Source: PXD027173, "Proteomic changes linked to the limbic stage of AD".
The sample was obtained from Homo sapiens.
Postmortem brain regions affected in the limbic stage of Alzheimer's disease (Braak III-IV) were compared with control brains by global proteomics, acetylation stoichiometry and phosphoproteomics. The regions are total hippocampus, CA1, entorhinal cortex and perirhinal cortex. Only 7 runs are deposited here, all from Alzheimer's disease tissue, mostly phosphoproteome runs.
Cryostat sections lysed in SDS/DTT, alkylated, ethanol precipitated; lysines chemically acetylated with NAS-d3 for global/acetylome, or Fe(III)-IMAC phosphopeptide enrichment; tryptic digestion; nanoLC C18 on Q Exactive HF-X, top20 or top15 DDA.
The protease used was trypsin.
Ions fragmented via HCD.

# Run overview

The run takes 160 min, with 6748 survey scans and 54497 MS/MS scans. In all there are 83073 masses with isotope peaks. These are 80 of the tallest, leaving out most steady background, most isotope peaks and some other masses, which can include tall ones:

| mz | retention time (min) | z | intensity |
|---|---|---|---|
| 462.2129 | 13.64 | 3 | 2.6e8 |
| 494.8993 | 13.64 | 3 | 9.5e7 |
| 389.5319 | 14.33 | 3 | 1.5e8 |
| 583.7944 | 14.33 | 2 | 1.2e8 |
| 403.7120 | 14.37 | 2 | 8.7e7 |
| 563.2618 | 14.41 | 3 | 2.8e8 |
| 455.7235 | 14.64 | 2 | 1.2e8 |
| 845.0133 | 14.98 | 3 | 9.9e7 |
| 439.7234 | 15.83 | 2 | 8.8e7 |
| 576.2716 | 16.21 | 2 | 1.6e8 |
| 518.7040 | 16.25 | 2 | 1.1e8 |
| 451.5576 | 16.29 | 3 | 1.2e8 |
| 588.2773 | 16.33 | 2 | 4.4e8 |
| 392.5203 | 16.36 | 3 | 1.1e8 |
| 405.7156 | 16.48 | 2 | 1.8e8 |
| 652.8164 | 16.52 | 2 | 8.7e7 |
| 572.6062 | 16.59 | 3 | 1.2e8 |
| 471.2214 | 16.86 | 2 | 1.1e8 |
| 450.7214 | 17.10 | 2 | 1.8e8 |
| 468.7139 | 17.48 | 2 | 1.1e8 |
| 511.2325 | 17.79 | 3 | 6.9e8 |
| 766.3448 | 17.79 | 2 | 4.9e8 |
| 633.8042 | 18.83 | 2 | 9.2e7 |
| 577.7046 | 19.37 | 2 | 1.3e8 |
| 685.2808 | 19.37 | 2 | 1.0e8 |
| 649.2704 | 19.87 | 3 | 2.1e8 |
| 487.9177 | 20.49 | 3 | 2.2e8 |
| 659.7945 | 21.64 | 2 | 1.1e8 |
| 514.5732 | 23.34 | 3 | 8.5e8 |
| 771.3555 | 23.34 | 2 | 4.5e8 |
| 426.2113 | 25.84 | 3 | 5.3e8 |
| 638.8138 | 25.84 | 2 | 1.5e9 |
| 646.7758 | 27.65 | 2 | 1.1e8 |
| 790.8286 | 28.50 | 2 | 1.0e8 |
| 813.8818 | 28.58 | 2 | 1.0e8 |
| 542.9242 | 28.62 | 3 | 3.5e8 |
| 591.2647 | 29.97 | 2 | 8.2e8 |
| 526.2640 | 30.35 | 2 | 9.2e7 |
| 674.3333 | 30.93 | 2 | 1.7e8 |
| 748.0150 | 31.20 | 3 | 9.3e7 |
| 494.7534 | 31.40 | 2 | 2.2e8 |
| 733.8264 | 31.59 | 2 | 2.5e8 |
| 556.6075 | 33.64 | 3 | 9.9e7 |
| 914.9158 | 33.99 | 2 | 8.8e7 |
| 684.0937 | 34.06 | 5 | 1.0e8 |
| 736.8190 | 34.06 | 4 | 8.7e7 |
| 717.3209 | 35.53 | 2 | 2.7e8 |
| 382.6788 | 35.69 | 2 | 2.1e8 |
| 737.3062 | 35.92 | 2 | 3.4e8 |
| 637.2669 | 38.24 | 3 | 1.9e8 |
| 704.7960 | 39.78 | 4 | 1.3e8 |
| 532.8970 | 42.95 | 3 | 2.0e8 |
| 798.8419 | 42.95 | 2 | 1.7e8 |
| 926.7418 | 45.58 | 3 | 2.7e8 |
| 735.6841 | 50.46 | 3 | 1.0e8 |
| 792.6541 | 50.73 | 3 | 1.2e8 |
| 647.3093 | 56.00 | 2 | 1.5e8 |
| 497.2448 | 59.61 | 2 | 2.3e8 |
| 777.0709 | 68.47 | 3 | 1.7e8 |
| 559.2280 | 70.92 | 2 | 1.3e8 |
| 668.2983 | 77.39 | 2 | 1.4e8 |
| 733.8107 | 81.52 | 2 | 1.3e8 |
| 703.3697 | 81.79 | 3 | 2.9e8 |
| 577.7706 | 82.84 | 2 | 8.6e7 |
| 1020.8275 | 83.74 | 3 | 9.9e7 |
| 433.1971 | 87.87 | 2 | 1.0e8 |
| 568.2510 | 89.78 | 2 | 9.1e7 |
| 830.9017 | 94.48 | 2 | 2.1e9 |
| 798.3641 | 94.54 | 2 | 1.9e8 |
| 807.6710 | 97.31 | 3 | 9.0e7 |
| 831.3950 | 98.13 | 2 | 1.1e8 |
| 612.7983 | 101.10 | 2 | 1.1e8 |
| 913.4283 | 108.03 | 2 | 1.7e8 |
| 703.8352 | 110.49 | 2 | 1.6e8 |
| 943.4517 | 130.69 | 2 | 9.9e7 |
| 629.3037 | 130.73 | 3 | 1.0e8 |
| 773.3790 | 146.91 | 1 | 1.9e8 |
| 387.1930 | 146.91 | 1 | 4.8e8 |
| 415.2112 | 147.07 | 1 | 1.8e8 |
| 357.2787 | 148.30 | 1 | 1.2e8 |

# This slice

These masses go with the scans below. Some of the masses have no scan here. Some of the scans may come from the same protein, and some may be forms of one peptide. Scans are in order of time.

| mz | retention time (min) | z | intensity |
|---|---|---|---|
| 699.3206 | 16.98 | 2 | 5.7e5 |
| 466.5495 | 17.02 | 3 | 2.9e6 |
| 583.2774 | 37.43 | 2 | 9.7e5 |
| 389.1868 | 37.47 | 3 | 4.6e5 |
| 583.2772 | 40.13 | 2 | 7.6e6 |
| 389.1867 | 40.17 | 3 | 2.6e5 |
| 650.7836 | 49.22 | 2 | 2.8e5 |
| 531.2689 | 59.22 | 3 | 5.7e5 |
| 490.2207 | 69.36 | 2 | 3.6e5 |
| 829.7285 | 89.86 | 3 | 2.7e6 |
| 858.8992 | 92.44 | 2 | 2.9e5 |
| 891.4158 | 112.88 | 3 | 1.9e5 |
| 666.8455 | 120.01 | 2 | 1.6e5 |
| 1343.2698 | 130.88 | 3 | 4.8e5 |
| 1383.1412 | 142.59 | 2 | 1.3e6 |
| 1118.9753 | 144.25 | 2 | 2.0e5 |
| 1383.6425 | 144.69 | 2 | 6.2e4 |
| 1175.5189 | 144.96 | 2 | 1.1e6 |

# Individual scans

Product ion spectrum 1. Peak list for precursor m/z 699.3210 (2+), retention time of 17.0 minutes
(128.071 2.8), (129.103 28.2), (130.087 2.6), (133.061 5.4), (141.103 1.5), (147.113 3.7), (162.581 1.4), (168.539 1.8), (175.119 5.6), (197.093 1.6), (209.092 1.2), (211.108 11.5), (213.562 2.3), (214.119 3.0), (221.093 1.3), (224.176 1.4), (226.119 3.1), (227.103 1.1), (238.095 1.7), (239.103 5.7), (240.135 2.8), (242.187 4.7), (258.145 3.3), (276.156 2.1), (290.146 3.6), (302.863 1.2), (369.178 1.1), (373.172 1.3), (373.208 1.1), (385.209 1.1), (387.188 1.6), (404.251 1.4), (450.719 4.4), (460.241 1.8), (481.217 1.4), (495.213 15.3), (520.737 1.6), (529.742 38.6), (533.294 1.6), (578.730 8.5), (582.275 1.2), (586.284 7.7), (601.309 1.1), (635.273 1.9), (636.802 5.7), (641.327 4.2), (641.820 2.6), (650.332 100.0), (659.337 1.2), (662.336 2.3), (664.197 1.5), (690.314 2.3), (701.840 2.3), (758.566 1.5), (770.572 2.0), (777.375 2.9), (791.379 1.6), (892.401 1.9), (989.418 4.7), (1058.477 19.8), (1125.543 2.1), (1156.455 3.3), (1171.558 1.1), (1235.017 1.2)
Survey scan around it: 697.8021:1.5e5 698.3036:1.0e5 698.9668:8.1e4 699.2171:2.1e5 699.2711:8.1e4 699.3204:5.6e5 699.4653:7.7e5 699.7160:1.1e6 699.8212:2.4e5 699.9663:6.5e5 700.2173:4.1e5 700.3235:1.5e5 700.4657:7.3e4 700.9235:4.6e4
Fragment annotation: 175.119 y1 | 290.146 y2 | 777.375 y6 | 892.401 y7 | 1156.455 y9 | 578.730 y9^2 | 635.273 y10^2 | 242.187 b2 | 1058.477 y9-H3PO4 | 529.742 y9-H3PO4^2 | 1171.558 y10-H3PO4 | 586.284 y10-H3PO4^2 | 224.176 b2-H2O | 1125.543 b10-H3PO4 | 650.332 prec-H3PO4^2 | 690.314 prec-H2O^2 | 240.135 int EK-H2O | 258.145 int EK | 369.178 int EKE-H2O | 373.172 int KED | 387.188 int EKE
Match: KLPS(ph)DTEKEDR (confidence 0.99)
Source protein: Reticulon-4 (RTN4, Q9NQC3)

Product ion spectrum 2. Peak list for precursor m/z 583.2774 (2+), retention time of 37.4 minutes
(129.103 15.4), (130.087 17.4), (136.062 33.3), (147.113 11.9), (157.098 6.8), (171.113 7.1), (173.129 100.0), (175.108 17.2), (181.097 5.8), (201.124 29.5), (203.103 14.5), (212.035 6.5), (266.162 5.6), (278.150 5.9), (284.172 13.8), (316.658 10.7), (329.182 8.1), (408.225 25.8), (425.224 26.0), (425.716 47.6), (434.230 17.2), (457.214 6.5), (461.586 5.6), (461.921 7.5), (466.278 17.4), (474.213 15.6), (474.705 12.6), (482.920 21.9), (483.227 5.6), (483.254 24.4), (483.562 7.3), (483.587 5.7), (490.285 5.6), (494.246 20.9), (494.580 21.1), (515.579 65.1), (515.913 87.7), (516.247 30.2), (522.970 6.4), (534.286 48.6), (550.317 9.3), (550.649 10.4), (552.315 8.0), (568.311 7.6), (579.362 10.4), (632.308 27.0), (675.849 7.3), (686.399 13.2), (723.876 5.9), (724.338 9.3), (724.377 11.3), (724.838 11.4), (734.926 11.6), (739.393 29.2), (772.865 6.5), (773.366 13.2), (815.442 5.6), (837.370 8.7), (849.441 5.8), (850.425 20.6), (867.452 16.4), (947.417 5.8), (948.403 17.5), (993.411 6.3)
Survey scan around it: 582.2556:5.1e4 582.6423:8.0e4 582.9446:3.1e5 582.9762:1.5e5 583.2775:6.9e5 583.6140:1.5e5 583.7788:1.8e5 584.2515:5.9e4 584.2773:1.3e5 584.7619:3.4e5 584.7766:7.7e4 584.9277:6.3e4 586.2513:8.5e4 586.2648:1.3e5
Fragment annotation: 147.113 y1 | 284.172 y2 | 837.370 y6 | 201.124 b2 | 329.182 b3 | 129.103 y1-H2O | 130.087 y1-NH3 | 266.162 y2-H2O | 466.278 y4-H3PO4 | 579.362 y5-H3PO4 | 739.393 y6-H3PO4 | 867.452 y7-H3PO4 | 947.417 y7-H2O | 948.403 y7-NH3 | 434.230 y7-H3PO4^2 | 474.213 y7-H2O^2 | 474.705 y7-NH3^2 | 173.129 a2 | 534.286 prec-H3PO4^2
Match: SIQC(cam)LT(ph)VHK (confidence 0.99)
Source protein: WD repeat-containing protein 1 (WDR1, O75083)

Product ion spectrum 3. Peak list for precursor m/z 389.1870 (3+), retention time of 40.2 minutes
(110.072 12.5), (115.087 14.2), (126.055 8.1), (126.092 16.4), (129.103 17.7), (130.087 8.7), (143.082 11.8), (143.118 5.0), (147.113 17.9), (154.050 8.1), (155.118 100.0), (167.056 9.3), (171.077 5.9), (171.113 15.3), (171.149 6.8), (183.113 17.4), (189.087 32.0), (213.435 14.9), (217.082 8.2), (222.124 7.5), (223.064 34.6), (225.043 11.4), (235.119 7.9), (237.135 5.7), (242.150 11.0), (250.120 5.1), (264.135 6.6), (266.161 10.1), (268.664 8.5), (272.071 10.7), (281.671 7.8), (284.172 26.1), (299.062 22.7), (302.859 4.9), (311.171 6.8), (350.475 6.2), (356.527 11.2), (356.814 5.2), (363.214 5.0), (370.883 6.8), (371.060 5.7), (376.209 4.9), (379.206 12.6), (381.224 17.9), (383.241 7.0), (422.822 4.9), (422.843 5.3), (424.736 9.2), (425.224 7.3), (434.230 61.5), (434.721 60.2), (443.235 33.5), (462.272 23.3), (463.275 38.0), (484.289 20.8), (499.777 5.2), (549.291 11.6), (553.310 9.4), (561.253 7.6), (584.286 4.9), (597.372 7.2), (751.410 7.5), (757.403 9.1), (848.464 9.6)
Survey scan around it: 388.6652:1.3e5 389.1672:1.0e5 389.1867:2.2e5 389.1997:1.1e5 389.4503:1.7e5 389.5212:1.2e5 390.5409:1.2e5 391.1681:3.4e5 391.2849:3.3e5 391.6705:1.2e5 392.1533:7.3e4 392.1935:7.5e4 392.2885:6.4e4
Fragment annotation: 147.113 y1 | 284.172 y2 | 383.241 y3 | 484.289 y4 | 597.372 y5 | 757.403 y6 | 379.206 y6^2 | 443.235 y7^2 | 499.777 y8^2 | 129.103 y1-H2O | 130.087 y1-NH3 | 266.161 y2-H2O | 434.230 y7-H2O^2 | 434.721 y7-NH3^2 | 183.113 b2-H3PO4 | 311.171 b3-H3PO4 | 584.286 b5-H3PO4 | 356.527 prec-H3PO4^3 | 110.072 Imm-H
Match: S(ph)IQC(cam)LTVHK (confidence 0.99)
Source protein: WD repeat-containing protein 1 (WDR1, O75083)

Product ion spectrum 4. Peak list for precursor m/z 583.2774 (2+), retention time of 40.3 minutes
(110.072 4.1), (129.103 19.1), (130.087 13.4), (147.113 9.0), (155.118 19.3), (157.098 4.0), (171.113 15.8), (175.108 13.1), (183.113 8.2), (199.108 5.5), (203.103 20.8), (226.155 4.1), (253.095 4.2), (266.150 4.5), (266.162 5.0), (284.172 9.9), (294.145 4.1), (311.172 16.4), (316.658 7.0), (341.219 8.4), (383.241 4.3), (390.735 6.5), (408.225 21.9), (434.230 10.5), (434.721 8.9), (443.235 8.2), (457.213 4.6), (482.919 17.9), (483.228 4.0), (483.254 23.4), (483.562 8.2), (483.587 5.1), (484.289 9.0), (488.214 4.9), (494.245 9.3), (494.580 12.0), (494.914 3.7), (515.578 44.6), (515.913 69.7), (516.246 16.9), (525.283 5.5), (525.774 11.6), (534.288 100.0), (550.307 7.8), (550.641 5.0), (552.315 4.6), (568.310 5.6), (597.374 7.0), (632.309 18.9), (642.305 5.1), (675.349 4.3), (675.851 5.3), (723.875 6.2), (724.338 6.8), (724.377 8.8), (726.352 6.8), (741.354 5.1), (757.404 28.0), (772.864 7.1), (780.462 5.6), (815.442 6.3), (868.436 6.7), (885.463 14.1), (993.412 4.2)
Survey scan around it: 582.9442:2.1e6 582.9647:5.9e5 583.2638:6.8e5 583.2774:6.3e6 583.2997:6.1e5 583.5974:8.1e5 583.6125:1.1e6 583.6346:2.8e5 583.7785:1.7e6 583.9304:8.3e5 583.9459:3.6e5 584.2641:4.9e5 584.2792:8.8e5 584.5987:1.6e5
Same neutral mass as scan 3, in a different charge state and at about the same time. Shared peaks include that scan's y1, y2, y3, y4, y5, y6 and y7^2.
Fragment annotation: 147.113 y1 | 284.172 y2 | 383.241 y3 | 484.289 y4 | 597.374 y5 | 757.404 y6 | 885.463 y7 | 443.235 y7^2 | 129.103 y1-H2O | 130.087 y1-NH3 | 266.162 y2-H2O | 868.436 y7-NH3 | 434.230 y7-H2O^2 | 434.721 y7-NH3^2 | 183.113 b2-H3PO4 | 311.172 b3-H3PO4 | 253.095 a2 | 534.288 prec-H3PO4^2 | 110.072 Imm-H
Match: S(ph)IQC(cam)LTVHK (confidence 0.99)
Source protein: WD repeat-containing protein 1 (WDR1, O75083)

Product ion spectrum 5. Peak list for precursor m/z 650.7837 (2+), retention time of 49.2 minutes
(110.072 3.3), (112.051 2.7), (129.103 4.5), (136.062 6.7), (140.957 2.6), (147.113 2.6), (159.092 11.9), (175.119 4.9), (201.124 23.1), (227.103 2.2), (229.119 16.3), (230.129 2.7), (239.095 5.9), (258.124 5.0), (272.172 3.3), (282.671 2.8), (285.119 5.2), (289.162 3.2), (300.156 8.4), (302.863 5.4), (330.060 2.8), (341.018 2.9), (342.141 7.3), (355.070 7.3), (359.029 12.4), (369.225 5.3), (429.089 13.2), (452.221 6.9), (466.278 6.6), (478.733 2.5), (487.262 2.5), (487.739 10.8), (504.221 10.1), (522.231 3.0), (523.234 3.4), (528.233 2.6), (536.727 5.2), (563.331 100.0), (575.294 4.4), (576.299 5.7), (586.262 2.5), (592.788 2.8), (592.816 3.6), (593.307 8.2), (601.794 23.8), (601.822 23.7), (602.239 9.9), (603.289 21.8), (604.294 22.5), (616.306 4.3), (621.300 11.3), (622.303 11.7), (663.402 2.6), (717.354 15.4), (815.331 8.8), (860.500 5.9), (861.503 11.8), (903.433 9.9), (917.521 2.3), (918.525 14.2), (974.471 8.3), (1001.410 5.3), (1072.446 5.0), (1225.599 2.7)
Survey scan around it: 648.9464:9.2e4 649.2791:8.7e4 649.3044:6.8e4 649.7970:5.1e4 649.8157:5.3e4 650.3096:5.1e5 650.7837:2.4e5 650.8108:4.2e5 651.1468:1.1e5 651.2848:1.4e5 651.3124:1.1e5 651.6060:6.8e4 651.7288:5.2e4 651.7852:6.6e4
Fragment annotation: 175.119 y1 | 815.331 y6 | 1001.410 y7 | 1072.446 y8 | 536.727 y8^2 | 229.119 b2 | 300.156 b3 | 487.262 y4-H3PO4 | 616.306 y5-H3PO4 | 717.354 y6-H3PO4 | 903.433 y7-H3PO4 | 452.221 y7-H3PO4^2 | 974.471 y8-H3PO4 | 487.739 y8-H3PO4^2 | 201.124 a2 | 601.794 prec-H3PO4^2 | 159.092 Imm-W
Match: DIAWTEDS(ph)KR (confidence 0.95)
Source protein: WD repeat-containing protein 1 (WDR1, O75083)

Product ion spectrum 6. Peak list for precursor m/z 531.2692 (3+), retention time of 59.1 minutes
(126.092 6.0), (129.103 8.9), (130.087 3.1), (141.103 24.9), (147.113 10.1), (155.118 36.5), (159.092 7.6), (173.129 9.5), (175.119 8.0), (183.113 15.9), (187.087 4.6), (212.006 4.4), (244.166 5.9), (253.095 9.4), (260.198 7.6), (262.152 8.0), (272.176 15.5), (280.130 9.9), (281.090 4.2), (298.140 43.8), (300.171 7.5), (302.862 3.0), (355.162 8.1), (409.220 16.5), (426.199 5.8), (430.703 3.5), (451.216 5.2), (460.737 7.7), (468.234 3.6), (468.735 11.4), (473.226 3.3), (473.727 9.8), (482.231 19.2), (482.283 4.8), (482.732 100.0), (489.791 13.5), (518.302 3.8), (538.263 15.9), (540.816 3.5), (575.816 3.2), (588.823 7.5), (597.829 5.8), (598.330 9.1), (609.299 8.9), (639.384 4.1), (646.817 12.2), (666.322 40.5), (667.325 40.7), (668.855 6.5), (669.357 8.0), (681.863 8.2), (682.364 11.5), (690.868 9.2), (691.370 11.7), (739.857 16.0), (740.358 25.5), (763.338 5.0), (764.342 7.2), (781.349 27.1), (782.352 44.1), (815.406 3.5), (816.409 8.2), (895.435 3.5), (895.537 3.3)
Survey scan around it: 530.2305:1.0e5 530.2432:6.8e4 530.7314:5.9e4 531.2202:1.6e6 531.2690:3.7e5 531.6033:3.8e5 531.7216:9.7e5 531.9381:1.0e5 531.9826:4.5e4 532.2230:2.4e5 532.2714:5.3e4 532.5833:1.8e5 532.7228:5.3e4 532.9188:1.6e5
Fragment annotation: 147.113 y1 | 260.198 y2 | 639.384 y5 | 895.537 y7 | 646.817 y10^2 | 739.857 y11^2 | 300.171 b2 | 129.103 y1-H2O | 130.087 y1-NH3 | 489.791 y8-H3PO4^2 | 597.829 y10-H3PO4^2 | 690.868 y11-H3PO4^2 | 272.176 a2 | 159.092 Imm-W | 691.370 y11-H3PO4^2 13C | 740.358 y11^2 13C
Match: IWDTT(ph)QKEHLLK (confidence 0.85)
Source protein: WD repeat-containing protein 1 (WDR1, O75083)

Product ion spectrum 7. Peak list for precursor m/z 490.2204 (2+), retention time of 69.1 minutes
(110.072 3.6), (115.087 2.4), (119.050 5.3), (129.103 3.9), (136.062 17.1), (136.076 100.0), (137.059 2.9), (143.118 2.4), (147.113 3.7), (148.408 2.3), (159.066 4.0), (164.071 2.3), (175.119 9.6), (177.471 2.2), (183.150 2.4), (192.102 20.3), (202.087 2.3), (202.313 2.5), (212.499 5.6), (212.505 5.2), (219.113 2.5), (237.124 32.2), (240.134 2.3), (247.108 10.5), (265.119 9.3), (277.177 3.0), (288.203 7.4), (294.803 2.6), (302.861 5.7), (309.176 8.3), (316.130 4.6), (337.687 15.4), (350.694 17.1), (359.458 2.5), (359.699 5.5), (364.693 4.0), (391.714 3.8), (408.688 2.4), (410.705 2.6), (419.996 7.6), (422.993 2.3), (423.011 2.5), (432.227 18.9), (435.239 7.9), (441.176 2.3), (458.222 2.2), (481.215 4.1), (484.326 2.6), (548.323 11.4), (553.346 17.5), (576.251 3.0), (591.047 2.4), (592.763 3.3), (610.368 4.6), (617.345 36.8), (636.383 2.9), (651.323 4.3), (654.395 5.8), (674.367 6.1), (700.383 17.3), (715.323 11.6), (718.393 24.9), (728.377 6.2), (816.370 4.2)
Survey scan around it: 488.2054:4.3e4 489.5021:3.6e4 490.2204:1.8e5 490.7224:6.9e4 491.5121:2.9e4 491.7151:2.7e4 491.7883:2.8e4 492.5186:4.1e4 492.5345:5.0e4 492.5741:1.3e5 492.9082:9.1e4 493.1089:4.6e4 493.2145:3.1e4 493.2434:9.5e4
Fragment annotation: 175.119 y1 | 288.203 y2 | 435.239 y3 | 548.323 y4 | 715.323 y5 | 816.370 y6 | 408.688 y6^2 | 265.119 b2 | 484.326 y4-CH4SO | 617.345 y5-H3PO4 | 651.323 y5-CH4SO | 309.176 y5-H3PO4^2 | 718.393 y6-H3PO4 | 359.699 y6-H3PO4^2 | 247.108 b2-H2O | 237.124 a2 | 458.222 prec-CH4SO^2 | 481.215 prec-H2O^2 | 136.076 Imm-Y
Match: YTS(ph)LM(ox)LR (confidence 0.99)
Source protein: WD repeat-containing protein 1 (WDR1, O75083)

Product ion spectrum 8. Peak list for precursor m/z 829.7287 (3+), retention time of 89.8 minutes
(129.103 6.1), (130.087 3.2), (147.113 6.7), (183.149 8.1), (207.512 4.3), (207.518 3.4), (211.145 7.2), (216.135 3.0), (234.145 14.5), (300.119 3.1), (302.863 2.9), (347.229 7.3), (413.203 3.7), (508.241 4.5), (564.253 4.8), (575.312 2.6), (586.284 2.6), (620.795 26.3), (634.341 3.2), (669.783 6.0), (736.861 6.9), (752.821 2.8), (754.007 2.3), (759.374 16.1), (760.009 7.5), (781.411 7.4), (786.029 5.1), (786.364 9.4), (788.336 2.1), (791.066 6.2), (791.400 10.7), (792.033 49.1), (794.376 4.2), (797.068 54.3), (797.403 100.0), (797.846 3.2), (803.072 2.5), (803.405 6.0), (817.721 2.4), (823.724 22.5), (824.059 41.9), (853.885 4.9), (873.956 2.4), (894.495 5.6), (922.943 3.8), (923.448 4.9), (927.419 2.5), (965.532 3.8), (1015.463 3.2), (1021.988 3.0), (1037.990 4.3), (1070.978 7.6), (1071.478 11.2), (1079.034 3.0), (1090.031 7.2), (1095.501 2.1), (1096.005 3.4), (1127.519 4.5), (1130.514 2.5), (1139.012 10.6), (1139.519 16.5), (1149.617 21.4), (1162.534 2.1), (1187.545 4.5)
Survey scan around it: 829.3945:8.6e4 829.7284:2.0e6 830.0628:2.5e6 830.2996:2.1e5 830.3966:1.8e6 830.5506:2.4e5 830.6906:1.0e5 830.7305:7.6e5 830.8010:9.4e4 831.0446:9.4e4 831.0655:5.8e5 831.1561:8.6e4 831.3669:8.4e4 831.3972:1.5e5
Fragment annotation: 147.113 y1 | 234.145 y2 | 347.229 y3 | 634.341 y6 | 781.411 y7 | 894.495 y8 | 965.532 y9 | 1149.617 y11 | 575.312 y11^2 | 736.861 y13^2 | 794.376 y14^2 | 922.943 y16^2 | 1037.990 y18^2 | 1095.501 y19^2 | 1139.012 y20^2 | 1187.545 y21^2 | 792.033 y21^3 | 211.145 b2 | 413.203 b4 | 1015.463 b9 | 586.284 b10^2 | 669.783 b11^2 | 853.885 b15^2 | 927.419 b16^2 | 1070.978 b19^2 | 1127.519 b20^2 | 129.103 y1-H2O | 130.087 y1-NH3 | 216.135 y2-H2O | 873.956 y16-H3PO4^2 | 1090.031 y20-H3PO4^2 | 1130.514 y20-NH3^2 | 620.795 b11-H3PO4^2 | 752.821 b13-H2O^2 | 788.336 b14-H2O^2 | 1021.988 b19-H3PO4^2 | 183.149 a2 | 797.068 prec-H3PO4^3 | 823.724 prec-H2O^3 | 824.059 prec-NH3^3 | 300.119 int PSD | 797.403 prec-H3PO4^3 13C | 923.448 y16^2 13C | 1071.478 b19^2 13C | 1096.005 y19^2 13C | 1139.519 y20^2 13C
Match: LPSDTEKEDRS(ph)PSAIFSAELSK (confidence 0.99)
Source protein: Reticulon-4 (RTN4, Q9NQC3)

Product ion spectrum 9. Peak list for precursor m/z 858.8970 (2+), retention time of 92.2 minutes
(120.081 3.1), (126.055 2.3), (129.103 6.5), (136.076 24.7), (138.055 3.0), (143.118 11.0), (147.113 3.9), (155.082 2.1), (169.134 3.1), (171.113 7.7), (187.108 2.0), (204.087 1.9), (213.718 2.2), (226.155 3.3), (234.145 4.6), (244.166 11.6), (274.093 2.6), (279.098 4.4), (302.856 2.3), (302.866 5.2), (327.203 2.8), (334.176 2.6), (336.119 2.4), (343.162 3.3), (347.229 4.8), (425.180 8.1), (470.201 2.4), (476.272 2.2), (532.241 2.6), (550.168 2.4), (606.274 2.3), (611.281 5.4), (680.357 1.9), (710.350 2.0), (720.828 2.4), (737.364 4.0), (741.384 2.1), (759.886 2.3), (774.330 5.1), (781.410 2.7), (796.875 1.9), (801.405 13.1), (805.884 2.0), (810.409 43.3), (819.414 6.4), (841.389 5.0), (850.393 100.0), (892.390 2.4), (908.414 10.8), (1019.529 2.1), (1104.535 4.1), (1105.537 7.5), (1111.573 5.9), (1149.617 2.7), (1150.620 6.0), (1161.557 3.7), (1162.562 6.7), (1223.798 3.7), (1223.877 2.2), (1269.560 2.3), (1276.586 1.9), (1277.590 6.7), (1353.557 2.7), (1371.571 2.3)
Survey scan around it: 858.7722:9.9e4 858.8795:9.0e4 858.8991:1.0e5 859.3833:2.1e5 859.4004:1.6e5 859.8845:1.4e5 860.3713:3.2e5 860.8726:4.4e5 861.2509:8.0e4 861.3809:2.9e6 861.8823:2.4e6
Against scan 8, the neutral mass is about 770.38 Da lighter. Shared peaks include scan 8's y1, y2, y3, y7 and y11.
Fragment annotation: 147.113 y1 | 234.145 y2 | 347.229 y3 | 476.272 y4 | 781.410 y7 | 1149.617 y11 | 129.103 y1-H2O | 470.201 b4-H3PO4 | 550.168 b4-H2O | 120.081 Imm-F
Match: EDRS(ph)PSAIFSAELSK (confidence 0.90)
Source protein: Reticulon-4 (RTN4, Q9NQC3)

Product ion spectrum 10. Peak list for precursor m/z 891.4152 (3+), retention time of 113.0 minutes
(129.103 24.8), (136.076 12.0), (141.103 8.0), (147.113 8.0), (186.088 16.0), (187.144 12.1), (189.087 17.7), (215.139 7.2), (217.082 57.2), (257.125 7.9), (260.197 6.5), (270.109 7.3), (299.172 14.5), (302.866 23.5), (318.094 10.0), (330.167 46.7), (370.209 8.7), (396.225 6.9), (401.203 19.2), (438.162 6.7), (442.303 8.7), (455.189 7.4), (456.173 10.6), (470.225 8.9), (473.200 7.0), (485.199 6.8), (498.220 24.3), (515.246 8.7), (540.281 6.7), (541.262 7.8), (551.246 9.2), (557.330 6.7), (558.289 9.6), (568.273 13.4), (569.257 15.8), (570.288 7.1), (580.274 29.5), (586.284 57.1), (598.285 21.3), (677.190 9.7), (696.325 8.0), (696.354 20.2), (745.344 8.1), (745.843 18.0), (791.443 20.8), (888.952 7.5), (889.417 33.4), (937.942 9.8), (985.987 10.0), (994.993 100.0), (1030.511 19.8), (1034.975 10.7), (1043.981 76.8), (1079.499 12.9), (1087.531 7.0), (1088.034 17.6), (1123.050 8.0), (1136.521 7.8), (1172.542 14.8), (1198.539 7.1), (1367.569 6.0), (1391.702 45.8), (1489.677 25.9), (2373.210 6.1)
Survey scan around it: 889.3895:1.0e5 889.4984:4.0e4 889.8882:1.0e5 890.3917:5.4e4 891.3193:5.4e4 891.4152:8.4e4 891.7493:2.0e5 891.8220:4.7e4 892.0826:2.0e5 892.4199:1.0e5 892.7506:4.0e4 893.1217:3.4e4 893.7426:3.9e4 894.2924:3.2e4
Fragment annotation: 147.113 y1 | 260.197 y2 | 540.281 y4 | 889.417 y7 | 1489.677 y12 | 745.344 y12^2 | 937.942 y17^2 | 1043.981 y19^2 | 1079.499 y20^2 | 1136.521 y21^2 | 217.082 b2 | 330.167 b3 | 401.203 b4 | 515.246 b5 | 586.284 b6 | 129.103 y1-H2O | 442.303 y4-H3PO4 | 557.330 y5-H3PO4 | 791.443 y7-H3PO4 | 396.225 y7-H3PO4^2 | 1391.702 y12-H3PO4 | 696.354 y12-H3PO4^2 | 888.952 y17-H3PO4^2 | 994.993 y19-H3PO4^2 | 1034.975 y19-H2O^2 | 1030.511 y20-H3PO4^2 | 1087.531 y21-H3PO4^2 | 1123.050 y22-H3PO4^2 | 498.220 b5-NH3 | 568.273 b6-H2O | 569.257 b6-NH3 | 189.087 a2 | 558.289 a6 | 186.088 int AN | 257.125 int ANA | 270.109 int PDG | 299.172 int IAN | 370.209 int IANA | 485.199 int PDGAGS | 1088.034 y21-H3PO4^2 13C
Match: SEIANAPDGAGSLPC(cam)TELPHDLS(ph)LK (confidence 0.99)
Source protein: Reticulon-4 (RTN4, Q9NQC3)

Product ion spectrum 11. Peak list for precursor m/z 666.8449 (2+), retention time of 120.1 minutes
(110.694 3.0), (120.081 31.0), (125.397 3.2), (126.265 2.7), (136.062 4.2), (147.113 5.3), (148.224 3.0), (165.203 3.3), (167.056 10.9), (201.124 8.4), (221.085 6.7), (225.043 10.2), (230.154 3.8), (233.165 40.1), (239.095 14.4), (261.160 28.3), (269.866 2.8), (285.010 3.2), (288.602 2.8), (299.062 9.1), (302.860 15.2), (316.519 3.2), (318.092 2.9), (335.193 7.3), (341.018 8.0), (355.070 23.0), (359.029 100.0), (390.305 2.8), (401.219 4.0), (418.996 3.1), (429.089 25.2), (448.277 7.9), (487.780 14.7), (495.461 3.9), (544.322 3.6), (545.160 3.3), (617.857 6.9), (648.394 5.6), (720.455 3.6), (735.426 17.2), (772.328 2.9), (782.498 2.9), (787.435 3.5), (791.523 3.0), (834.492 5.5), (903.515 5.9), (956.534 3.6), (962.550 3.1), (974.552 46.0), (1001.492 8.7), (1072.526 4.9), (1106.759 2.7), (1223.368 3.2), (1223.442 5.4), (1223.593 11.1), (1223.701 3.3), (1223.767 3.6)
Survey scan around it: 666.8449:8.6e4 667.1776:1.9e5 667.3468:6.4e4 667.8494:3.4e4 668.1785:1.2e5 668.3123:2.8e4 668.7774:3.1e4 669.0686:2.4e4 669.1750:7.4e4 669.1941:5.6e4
Fragment annotation: 147.113 y1 | 335.193 y3 | 448.277 y4 | 648.394 y6 | 735.426 y7 | 834.492 y8 | 1001.492 y9 | 1072.526 y10 | 261.160 b2 | 903.515 y9-H3PO4 | 974.552 y10-H3PO4 | 487.780 y10-H3PO4^2 | 544.322 y11-H3PO4^2 | 401.219 b4-H3PO4 | 787.435 b8-H3PO4 | 233.165 a2 | 617.857 prec-H3PO4^2 | 201.124 int TV | 120.081 Imm-F
Match: FLAS(ph)VSTVLTSK (confidence 0.99)
Source protein: Hemoglobin subunit alpha (HBA1, P69905) (or a close relative)

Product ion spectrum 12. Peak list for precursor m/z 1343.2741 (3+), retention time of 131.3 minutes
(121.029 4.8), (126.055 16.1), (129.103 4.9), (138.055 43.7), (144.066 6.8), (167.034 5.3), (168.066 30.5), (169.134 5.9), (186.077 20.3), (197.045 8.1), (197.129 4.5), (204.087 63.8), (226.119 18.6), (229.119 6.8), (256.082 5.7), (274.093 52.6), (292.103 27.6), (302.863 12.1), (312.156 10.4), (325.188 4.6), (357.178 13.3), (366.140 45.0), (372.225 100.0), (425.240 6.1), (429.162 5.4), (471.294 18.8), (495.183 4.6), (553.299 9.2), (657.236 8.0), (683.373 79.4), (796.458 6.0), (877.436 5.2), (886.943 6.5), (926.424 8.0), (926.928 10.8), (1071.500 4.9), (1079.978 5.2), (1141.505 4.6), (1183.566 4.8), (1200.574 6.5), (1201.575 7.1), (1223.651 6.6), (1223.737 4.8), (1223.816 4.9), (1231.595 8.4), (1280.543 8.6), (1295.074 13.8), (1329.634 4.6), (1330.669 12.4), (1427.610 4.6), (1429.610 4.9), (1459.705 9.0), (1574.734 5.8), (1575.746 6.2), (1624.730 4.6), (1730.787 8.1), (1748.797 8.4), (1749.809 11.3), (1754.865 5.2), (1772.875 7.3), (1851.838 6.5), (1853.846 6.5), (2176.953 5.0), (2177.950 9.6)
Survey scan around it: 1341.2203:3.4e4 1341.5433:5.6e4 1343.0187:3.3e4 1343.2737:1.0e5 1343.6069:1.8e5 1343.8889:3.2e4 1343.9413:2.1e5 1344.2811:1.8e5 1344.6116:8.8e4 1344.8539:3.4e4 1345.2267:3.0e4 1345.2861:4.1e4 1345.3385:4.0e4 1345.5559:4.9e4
Fragment annotation: 372.225 y3 | 471.294 y4 | 683.373 y6 | 796.458 y7 | 1280.543 y11 | 1427.610 y12 | 1851.838 y16 | 926.424 y16^2 | 229.119 b2 | 357.178 b3 | 553.299 b5 | 1231.595 b11 | 1330.669 b12 | 1459.705 b13 | 1574.734 b14 | 1748.797 b16 | 2176.953 b20 | 129.103 y1-H2O | 1329.634 y12-H3PO4 | 877.436 y16-H3PO4^2 | 1730.787 b16-H2O | 1079.978 b20-H2O^2 | 312.156 int VPD | 325.188 int QPV | 425.240 int PVDL | 429.162 int PDSE | 926.928 y16^2 13C | 1575.746 b14 13C | 1749.809 b16 13C | 2177.950 b20 13C
Match: VEQPVPDHSELVEDSSPDSEPVDLFS(ph)DDSIPDVPQK (confidence 0.45); or VEQPVPDHSELVEDSSPDSEPVDLFSDDS(ph)IPDVPQK (confidence 0.45)
Source protein: Reticulon-4 (RTN4, Q9NQC3)

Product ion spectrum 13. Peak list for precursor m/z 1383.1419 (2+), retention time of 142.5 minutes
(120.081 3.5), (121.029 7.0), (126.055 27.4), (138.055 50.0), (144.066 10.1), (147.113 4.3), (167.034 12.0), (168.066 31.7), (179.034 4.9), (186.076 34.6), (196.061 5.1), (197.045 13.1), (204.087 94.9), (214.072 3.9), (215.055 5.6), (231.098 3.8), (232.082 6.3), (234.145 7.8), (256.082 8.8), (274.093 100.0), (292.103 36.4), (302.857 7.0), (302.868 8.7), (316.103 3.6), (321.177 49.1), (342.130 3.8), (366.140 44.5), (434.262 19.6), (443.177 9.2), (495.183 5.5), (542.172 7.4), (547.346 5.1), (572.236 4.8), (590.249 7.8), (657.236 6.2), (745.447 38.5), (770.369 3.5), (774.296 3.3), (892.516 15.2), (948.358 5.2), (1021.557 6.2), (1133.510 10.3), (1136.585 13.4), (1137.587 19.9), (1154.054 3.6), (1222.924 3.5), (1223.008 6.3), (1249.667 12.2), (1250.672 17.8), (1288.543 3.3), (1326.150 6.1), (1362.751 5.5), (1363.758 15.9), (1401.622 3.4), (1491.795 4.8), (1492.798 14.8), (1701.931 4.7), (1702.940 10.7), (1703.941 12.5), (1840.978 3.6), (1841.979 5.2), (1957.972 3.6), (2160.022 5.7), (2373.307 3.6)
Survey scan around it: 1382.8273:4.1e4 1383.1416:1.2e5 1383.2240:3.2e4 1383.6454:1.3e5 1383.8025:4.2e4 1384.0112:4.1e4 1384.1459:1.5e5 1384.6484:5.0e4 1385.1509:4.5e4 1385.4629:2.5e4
Fragment annotation: 147.113 y1 | 234.145 y2 | 321.177 y3 | 434.262 y4 | 547.346 y5 | 745.447 y7 | 892.516 y8 | 1021.557 y9 | 1136.585 y10 | 1249.667 y11 | 1362.751 y12 | 1491.795 y13 | 1701.931 y15 | 231.098 b2 | 342.130 b3-H2O | 443.177 b4-H2O | 590.249 b5-H2O | 120.081 Imm-F | 1250.672 y11 13C
Match: ETETFSDSS(ph)PIEIIDEFPTLISSK (confidence 0.65); or ETETFSDS(ph)SPIEIIDEFPTLISSK (confidence 0.20); or ETETFS(ph)DSSPIEIIDEFPTLISSK (confidence 0.05)
Source protein: Reticulon-4 (RTN4, Q9NQC3)

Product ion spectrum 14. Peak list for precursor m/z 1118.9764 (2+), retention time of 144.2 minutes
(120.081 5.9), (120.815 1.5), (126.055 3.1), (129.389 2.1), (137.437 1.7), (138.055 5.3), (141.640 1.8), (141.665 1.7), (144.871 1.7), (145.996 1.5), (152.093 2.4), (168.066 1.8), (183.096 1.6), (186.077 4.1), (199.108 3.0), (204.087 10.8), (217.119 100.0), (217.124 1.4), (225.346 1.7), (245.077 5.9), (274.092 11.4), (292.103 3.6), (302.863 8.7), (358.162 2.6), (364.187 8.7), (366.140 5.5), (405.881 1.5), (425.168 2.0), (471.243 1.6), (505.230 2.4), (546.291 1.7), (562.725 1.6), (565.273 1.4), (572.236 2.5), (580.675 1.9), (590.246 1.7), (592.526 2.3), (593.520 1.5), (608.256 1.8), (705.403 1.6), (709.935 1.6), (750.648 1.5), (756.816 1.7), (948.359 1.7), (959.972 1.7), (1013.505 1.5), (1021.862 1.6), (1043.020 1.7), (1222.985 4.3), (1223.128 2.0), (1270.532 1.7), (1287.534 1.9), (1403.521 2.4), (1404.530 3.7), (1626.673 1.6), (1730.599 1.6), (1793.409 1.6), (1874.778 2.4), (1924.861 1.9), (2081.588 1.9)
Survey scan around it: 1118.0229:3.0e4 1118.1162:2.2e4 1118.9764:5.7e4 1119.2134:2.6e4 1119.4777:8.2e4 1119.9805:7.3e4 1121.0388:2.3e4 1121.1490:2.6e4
Fragment annotation: 217.119 y2 | 364.187 y3 | 608.256 b5 | 1403.521 b12 | 199.108 y2-H2O | 590.246 b5-H2O | 245.077 int DE | 358.162 int IDE | 471.243 int EIID | 505.230 int IDEF | 120.081 Imm-F | 1404.530 b12 13C
Match: ETETFSDSS(ph)PIEIIDEFPT (confidence 0.40); or ETETFSDS(ph)SPIEIIDEFPT (confidence 0.10); or ETETFS(ph)DSSPIEIIDEFPT (confidence 0.05)
Source protein: Reticulon-4 (RTN4, Q9NQC3), if the peptide is right

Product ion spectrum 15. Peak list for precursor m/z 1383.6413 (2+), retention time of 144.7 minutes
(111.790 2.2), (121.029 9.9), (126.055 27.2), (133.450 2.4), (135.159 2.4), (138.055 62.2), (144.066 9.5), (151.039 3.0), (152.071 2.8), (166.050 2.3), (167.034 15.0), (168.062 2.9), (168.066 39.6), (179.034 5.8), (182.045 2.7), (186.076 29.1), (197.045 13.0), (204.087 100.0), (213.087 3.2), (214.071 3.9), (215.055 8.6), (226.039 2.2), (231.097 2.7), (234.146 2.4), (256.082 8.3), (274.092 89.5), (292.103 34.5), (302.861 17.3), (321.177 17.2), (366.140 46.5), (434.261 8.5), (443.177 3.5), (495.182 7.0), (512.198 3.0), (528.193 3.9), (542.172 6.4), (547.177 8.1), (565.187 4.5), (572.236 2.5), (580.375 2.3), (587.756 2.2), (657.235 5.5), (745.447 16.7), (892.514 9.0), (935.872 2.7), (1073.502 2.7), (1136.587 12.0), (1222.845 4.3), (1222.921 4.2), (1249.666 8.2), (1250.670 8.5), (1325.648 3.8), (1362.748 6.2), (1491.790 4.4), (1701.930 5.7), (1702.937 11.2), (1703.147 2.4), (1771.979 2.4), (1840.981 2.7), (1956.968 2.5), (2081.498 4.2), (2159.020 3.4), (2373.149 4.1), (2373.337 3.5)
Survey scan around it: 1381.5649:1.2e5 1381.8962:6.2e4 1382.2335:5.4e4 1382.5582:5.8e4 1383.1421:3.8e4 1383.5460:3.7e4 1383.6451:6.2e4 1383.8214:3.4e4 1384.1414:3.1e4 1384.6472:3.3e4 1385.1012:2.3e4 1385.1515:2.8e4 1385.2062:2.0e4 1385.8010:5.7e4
Fragment annotation: 234.146 y2 | 321.177 y3 | 434.261 y4 | 745.447 y7 | 892.514 y8 | 1136.587 y10 | 1249.666 y11 | 1362.748 y12 | 1491.790 y13 | 1701.930 y15 | 231.097 b2 | 213.087 b2-H2O | 443.177 b4-H2O | 1250.670 y11 13C | 1702.937 y15 13C
Match: ETETFSDSS(ph)PIEIIDEFPTLISSK isolated at M+1 (confidence 0.60); or ETETFSDS(ph)SPIEIIDEFPTLISSK isolated at M+1 (confidence 0.15); or ETETFS(ph)DSSPIEIIDEFPTLISSK isolated at M+1 (confidence 0.10)
Source protein: Reticulon-4 (RTN4, Q9NQC3)

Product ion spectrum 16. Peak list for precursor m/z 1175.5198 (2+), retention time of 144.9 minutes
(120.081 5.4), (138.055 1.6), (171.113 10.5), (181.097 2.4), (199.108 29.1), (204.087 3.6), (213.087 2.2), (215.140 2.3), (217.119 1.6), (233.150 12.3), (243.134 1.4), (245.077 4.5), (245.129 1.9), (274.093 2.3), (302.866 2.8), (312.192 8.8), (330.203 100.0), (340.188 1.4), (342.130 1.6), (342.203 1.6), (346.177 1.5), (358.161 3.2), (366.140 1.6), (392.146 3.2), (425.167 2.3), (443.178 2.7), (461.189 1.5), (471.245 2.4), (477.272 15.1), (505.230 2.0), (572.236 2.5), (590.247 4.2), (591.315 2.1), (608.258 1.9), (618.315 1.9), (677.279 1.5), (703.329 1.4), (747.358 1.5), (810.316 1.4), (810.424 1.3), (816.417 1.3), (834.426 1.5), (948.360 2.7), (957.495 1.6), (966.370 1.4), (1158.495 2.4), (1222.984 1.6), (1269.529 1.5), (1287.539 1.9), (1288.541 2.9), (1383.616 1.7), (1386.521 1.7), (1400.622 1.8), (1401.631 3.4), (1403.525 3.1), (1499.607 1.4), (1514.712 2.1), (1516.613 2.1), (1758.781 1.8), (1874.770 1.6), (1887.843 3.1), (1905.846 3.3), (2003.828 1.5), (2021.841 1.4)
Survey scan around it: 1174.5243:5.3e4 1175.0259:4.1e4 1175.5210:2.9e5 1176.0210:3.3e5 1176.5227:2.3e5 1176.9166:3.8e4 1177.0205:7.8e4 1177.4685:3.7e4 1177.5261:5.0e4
Fragment annotation: 233.150 y2 | 330.203 y3 | 477.272 y4 | 834.426 y7 | 461.189 b4 | 608.258 b5 | 810.316 b7 | 1403.525 b12 | 1516.613 b13 | 215.140 y2-H2O | 312.192 y3-H2O | 703.329 y6-H2O | 816.417 y7-H2O | 213.087 b2-H2O | 342.130 b3-H2O | 443.178 b4-H2O | 590.247 b5-H2O | 677.279 b6-H2O | 966.370 b9-H3PO4 | 171.113 int PT-CO | 181.097 int PT-H2O | 199.108 int PT | 243.134 int IE | 245.077 int DE | 245.129 int FP | 340.188 int PIE | 342.203 int IID | 346.177 int FPT | 358.161 int IDE | 392.146 int DEF | 471.245 int EIID | 505.230 int IDEF | 120.081 Imm-F
Match: ETETFSDSS(ph)PIEIIDEFPTL (confidence 0.70); or ETETFSDS(ph)SPIEIIDEFPTL (confidence 0.20)
Source protein: Reticulon-4 (RTN4, Q9NQC3)

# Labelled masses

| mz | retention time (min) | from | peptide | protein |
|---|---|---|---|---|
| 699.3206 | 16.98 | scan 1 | KLPS(ph)DTEKEDR | RTN4 |
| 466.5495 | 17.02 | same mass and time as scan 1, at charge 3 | KLPS(ph)DTEKEDR | RTN4 |
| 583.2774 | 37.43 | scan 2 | SIQC(cam)LT(ph)VHK | WDR1 |
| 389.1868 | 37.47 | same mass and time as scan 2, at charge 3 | SIQC(cam)LT(ph)VHK | WDR1 |
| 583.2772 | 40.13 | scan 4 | S(ph)IQC(cam)LTVHK | WDR1 |
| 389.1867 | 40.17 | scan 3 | S(ph)IQC(cam)LTVHK | WDR1 |
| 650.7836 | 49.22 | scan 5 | DIAWTEDS(ph)KR | WDR1 |
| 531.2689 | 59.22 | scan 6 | IWDTT(ph)QKEHLLK | WDR1 |
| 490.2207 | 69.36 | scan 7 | YTS(ph)LM(ox)LR | WDR1 |
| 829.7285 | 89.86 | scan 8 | LPSDTEKEDRS(ph)PSAIFSAELSK | RTN4 |
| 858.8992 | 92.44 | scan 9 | EDRS(ph)PSAIFSAELSK | RTN4 |
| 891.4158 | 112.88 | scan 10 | SEIANAPDGAGSLPC(cam)TELPHDLS(ph)LK | RTN4 |
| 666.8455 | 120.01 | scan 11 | FLAS(ph)VSTVLTSK | HBA1 (or a close relative) |
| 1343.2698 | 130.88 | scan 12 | VEQPVPDHSELVEDSSPDSEPVDLFS(ph)DDSIPDVPQK (site uncertain) | RTN4 |
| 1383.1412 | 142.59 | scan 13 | ETETFSDSS(ph)PIEIIDEFPTLISSK (site uncertain) | RTN4 |
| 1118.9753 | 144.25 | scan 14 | ETETFSDSS(ph)PIEIIDEFPT (only a guess) | RTN4, if the peptide is right |
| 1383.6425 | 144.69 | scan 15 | ETETFSDSS(ph)PIEIIDEFPTLISSK isolated at M+1 (site uncertain) | RTN4 |
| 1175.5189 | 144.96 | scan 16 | ETETFSDSS(ph)PIEIIDEFPTL (site uncertain) | RTN4 |

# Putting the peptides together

- Scans 1, 8, 9, 10, 12, 13, 15 and 16: 7 peptides of Reticulon-4 (RTN4, Q9NQC3). These scans cover residues 724-759, 855-878, 898-922 and 980-1002 of its 1192 residues. Scan 14 may belong here too.
- Scans 2, 3, 4, 5, 6 and 7: 4 peptides of WD repeat-containing protein 1 (WDR1, O75083). These scans cover residues 84-95, 107-116, 322-330 and 390-396 of its 606 residues.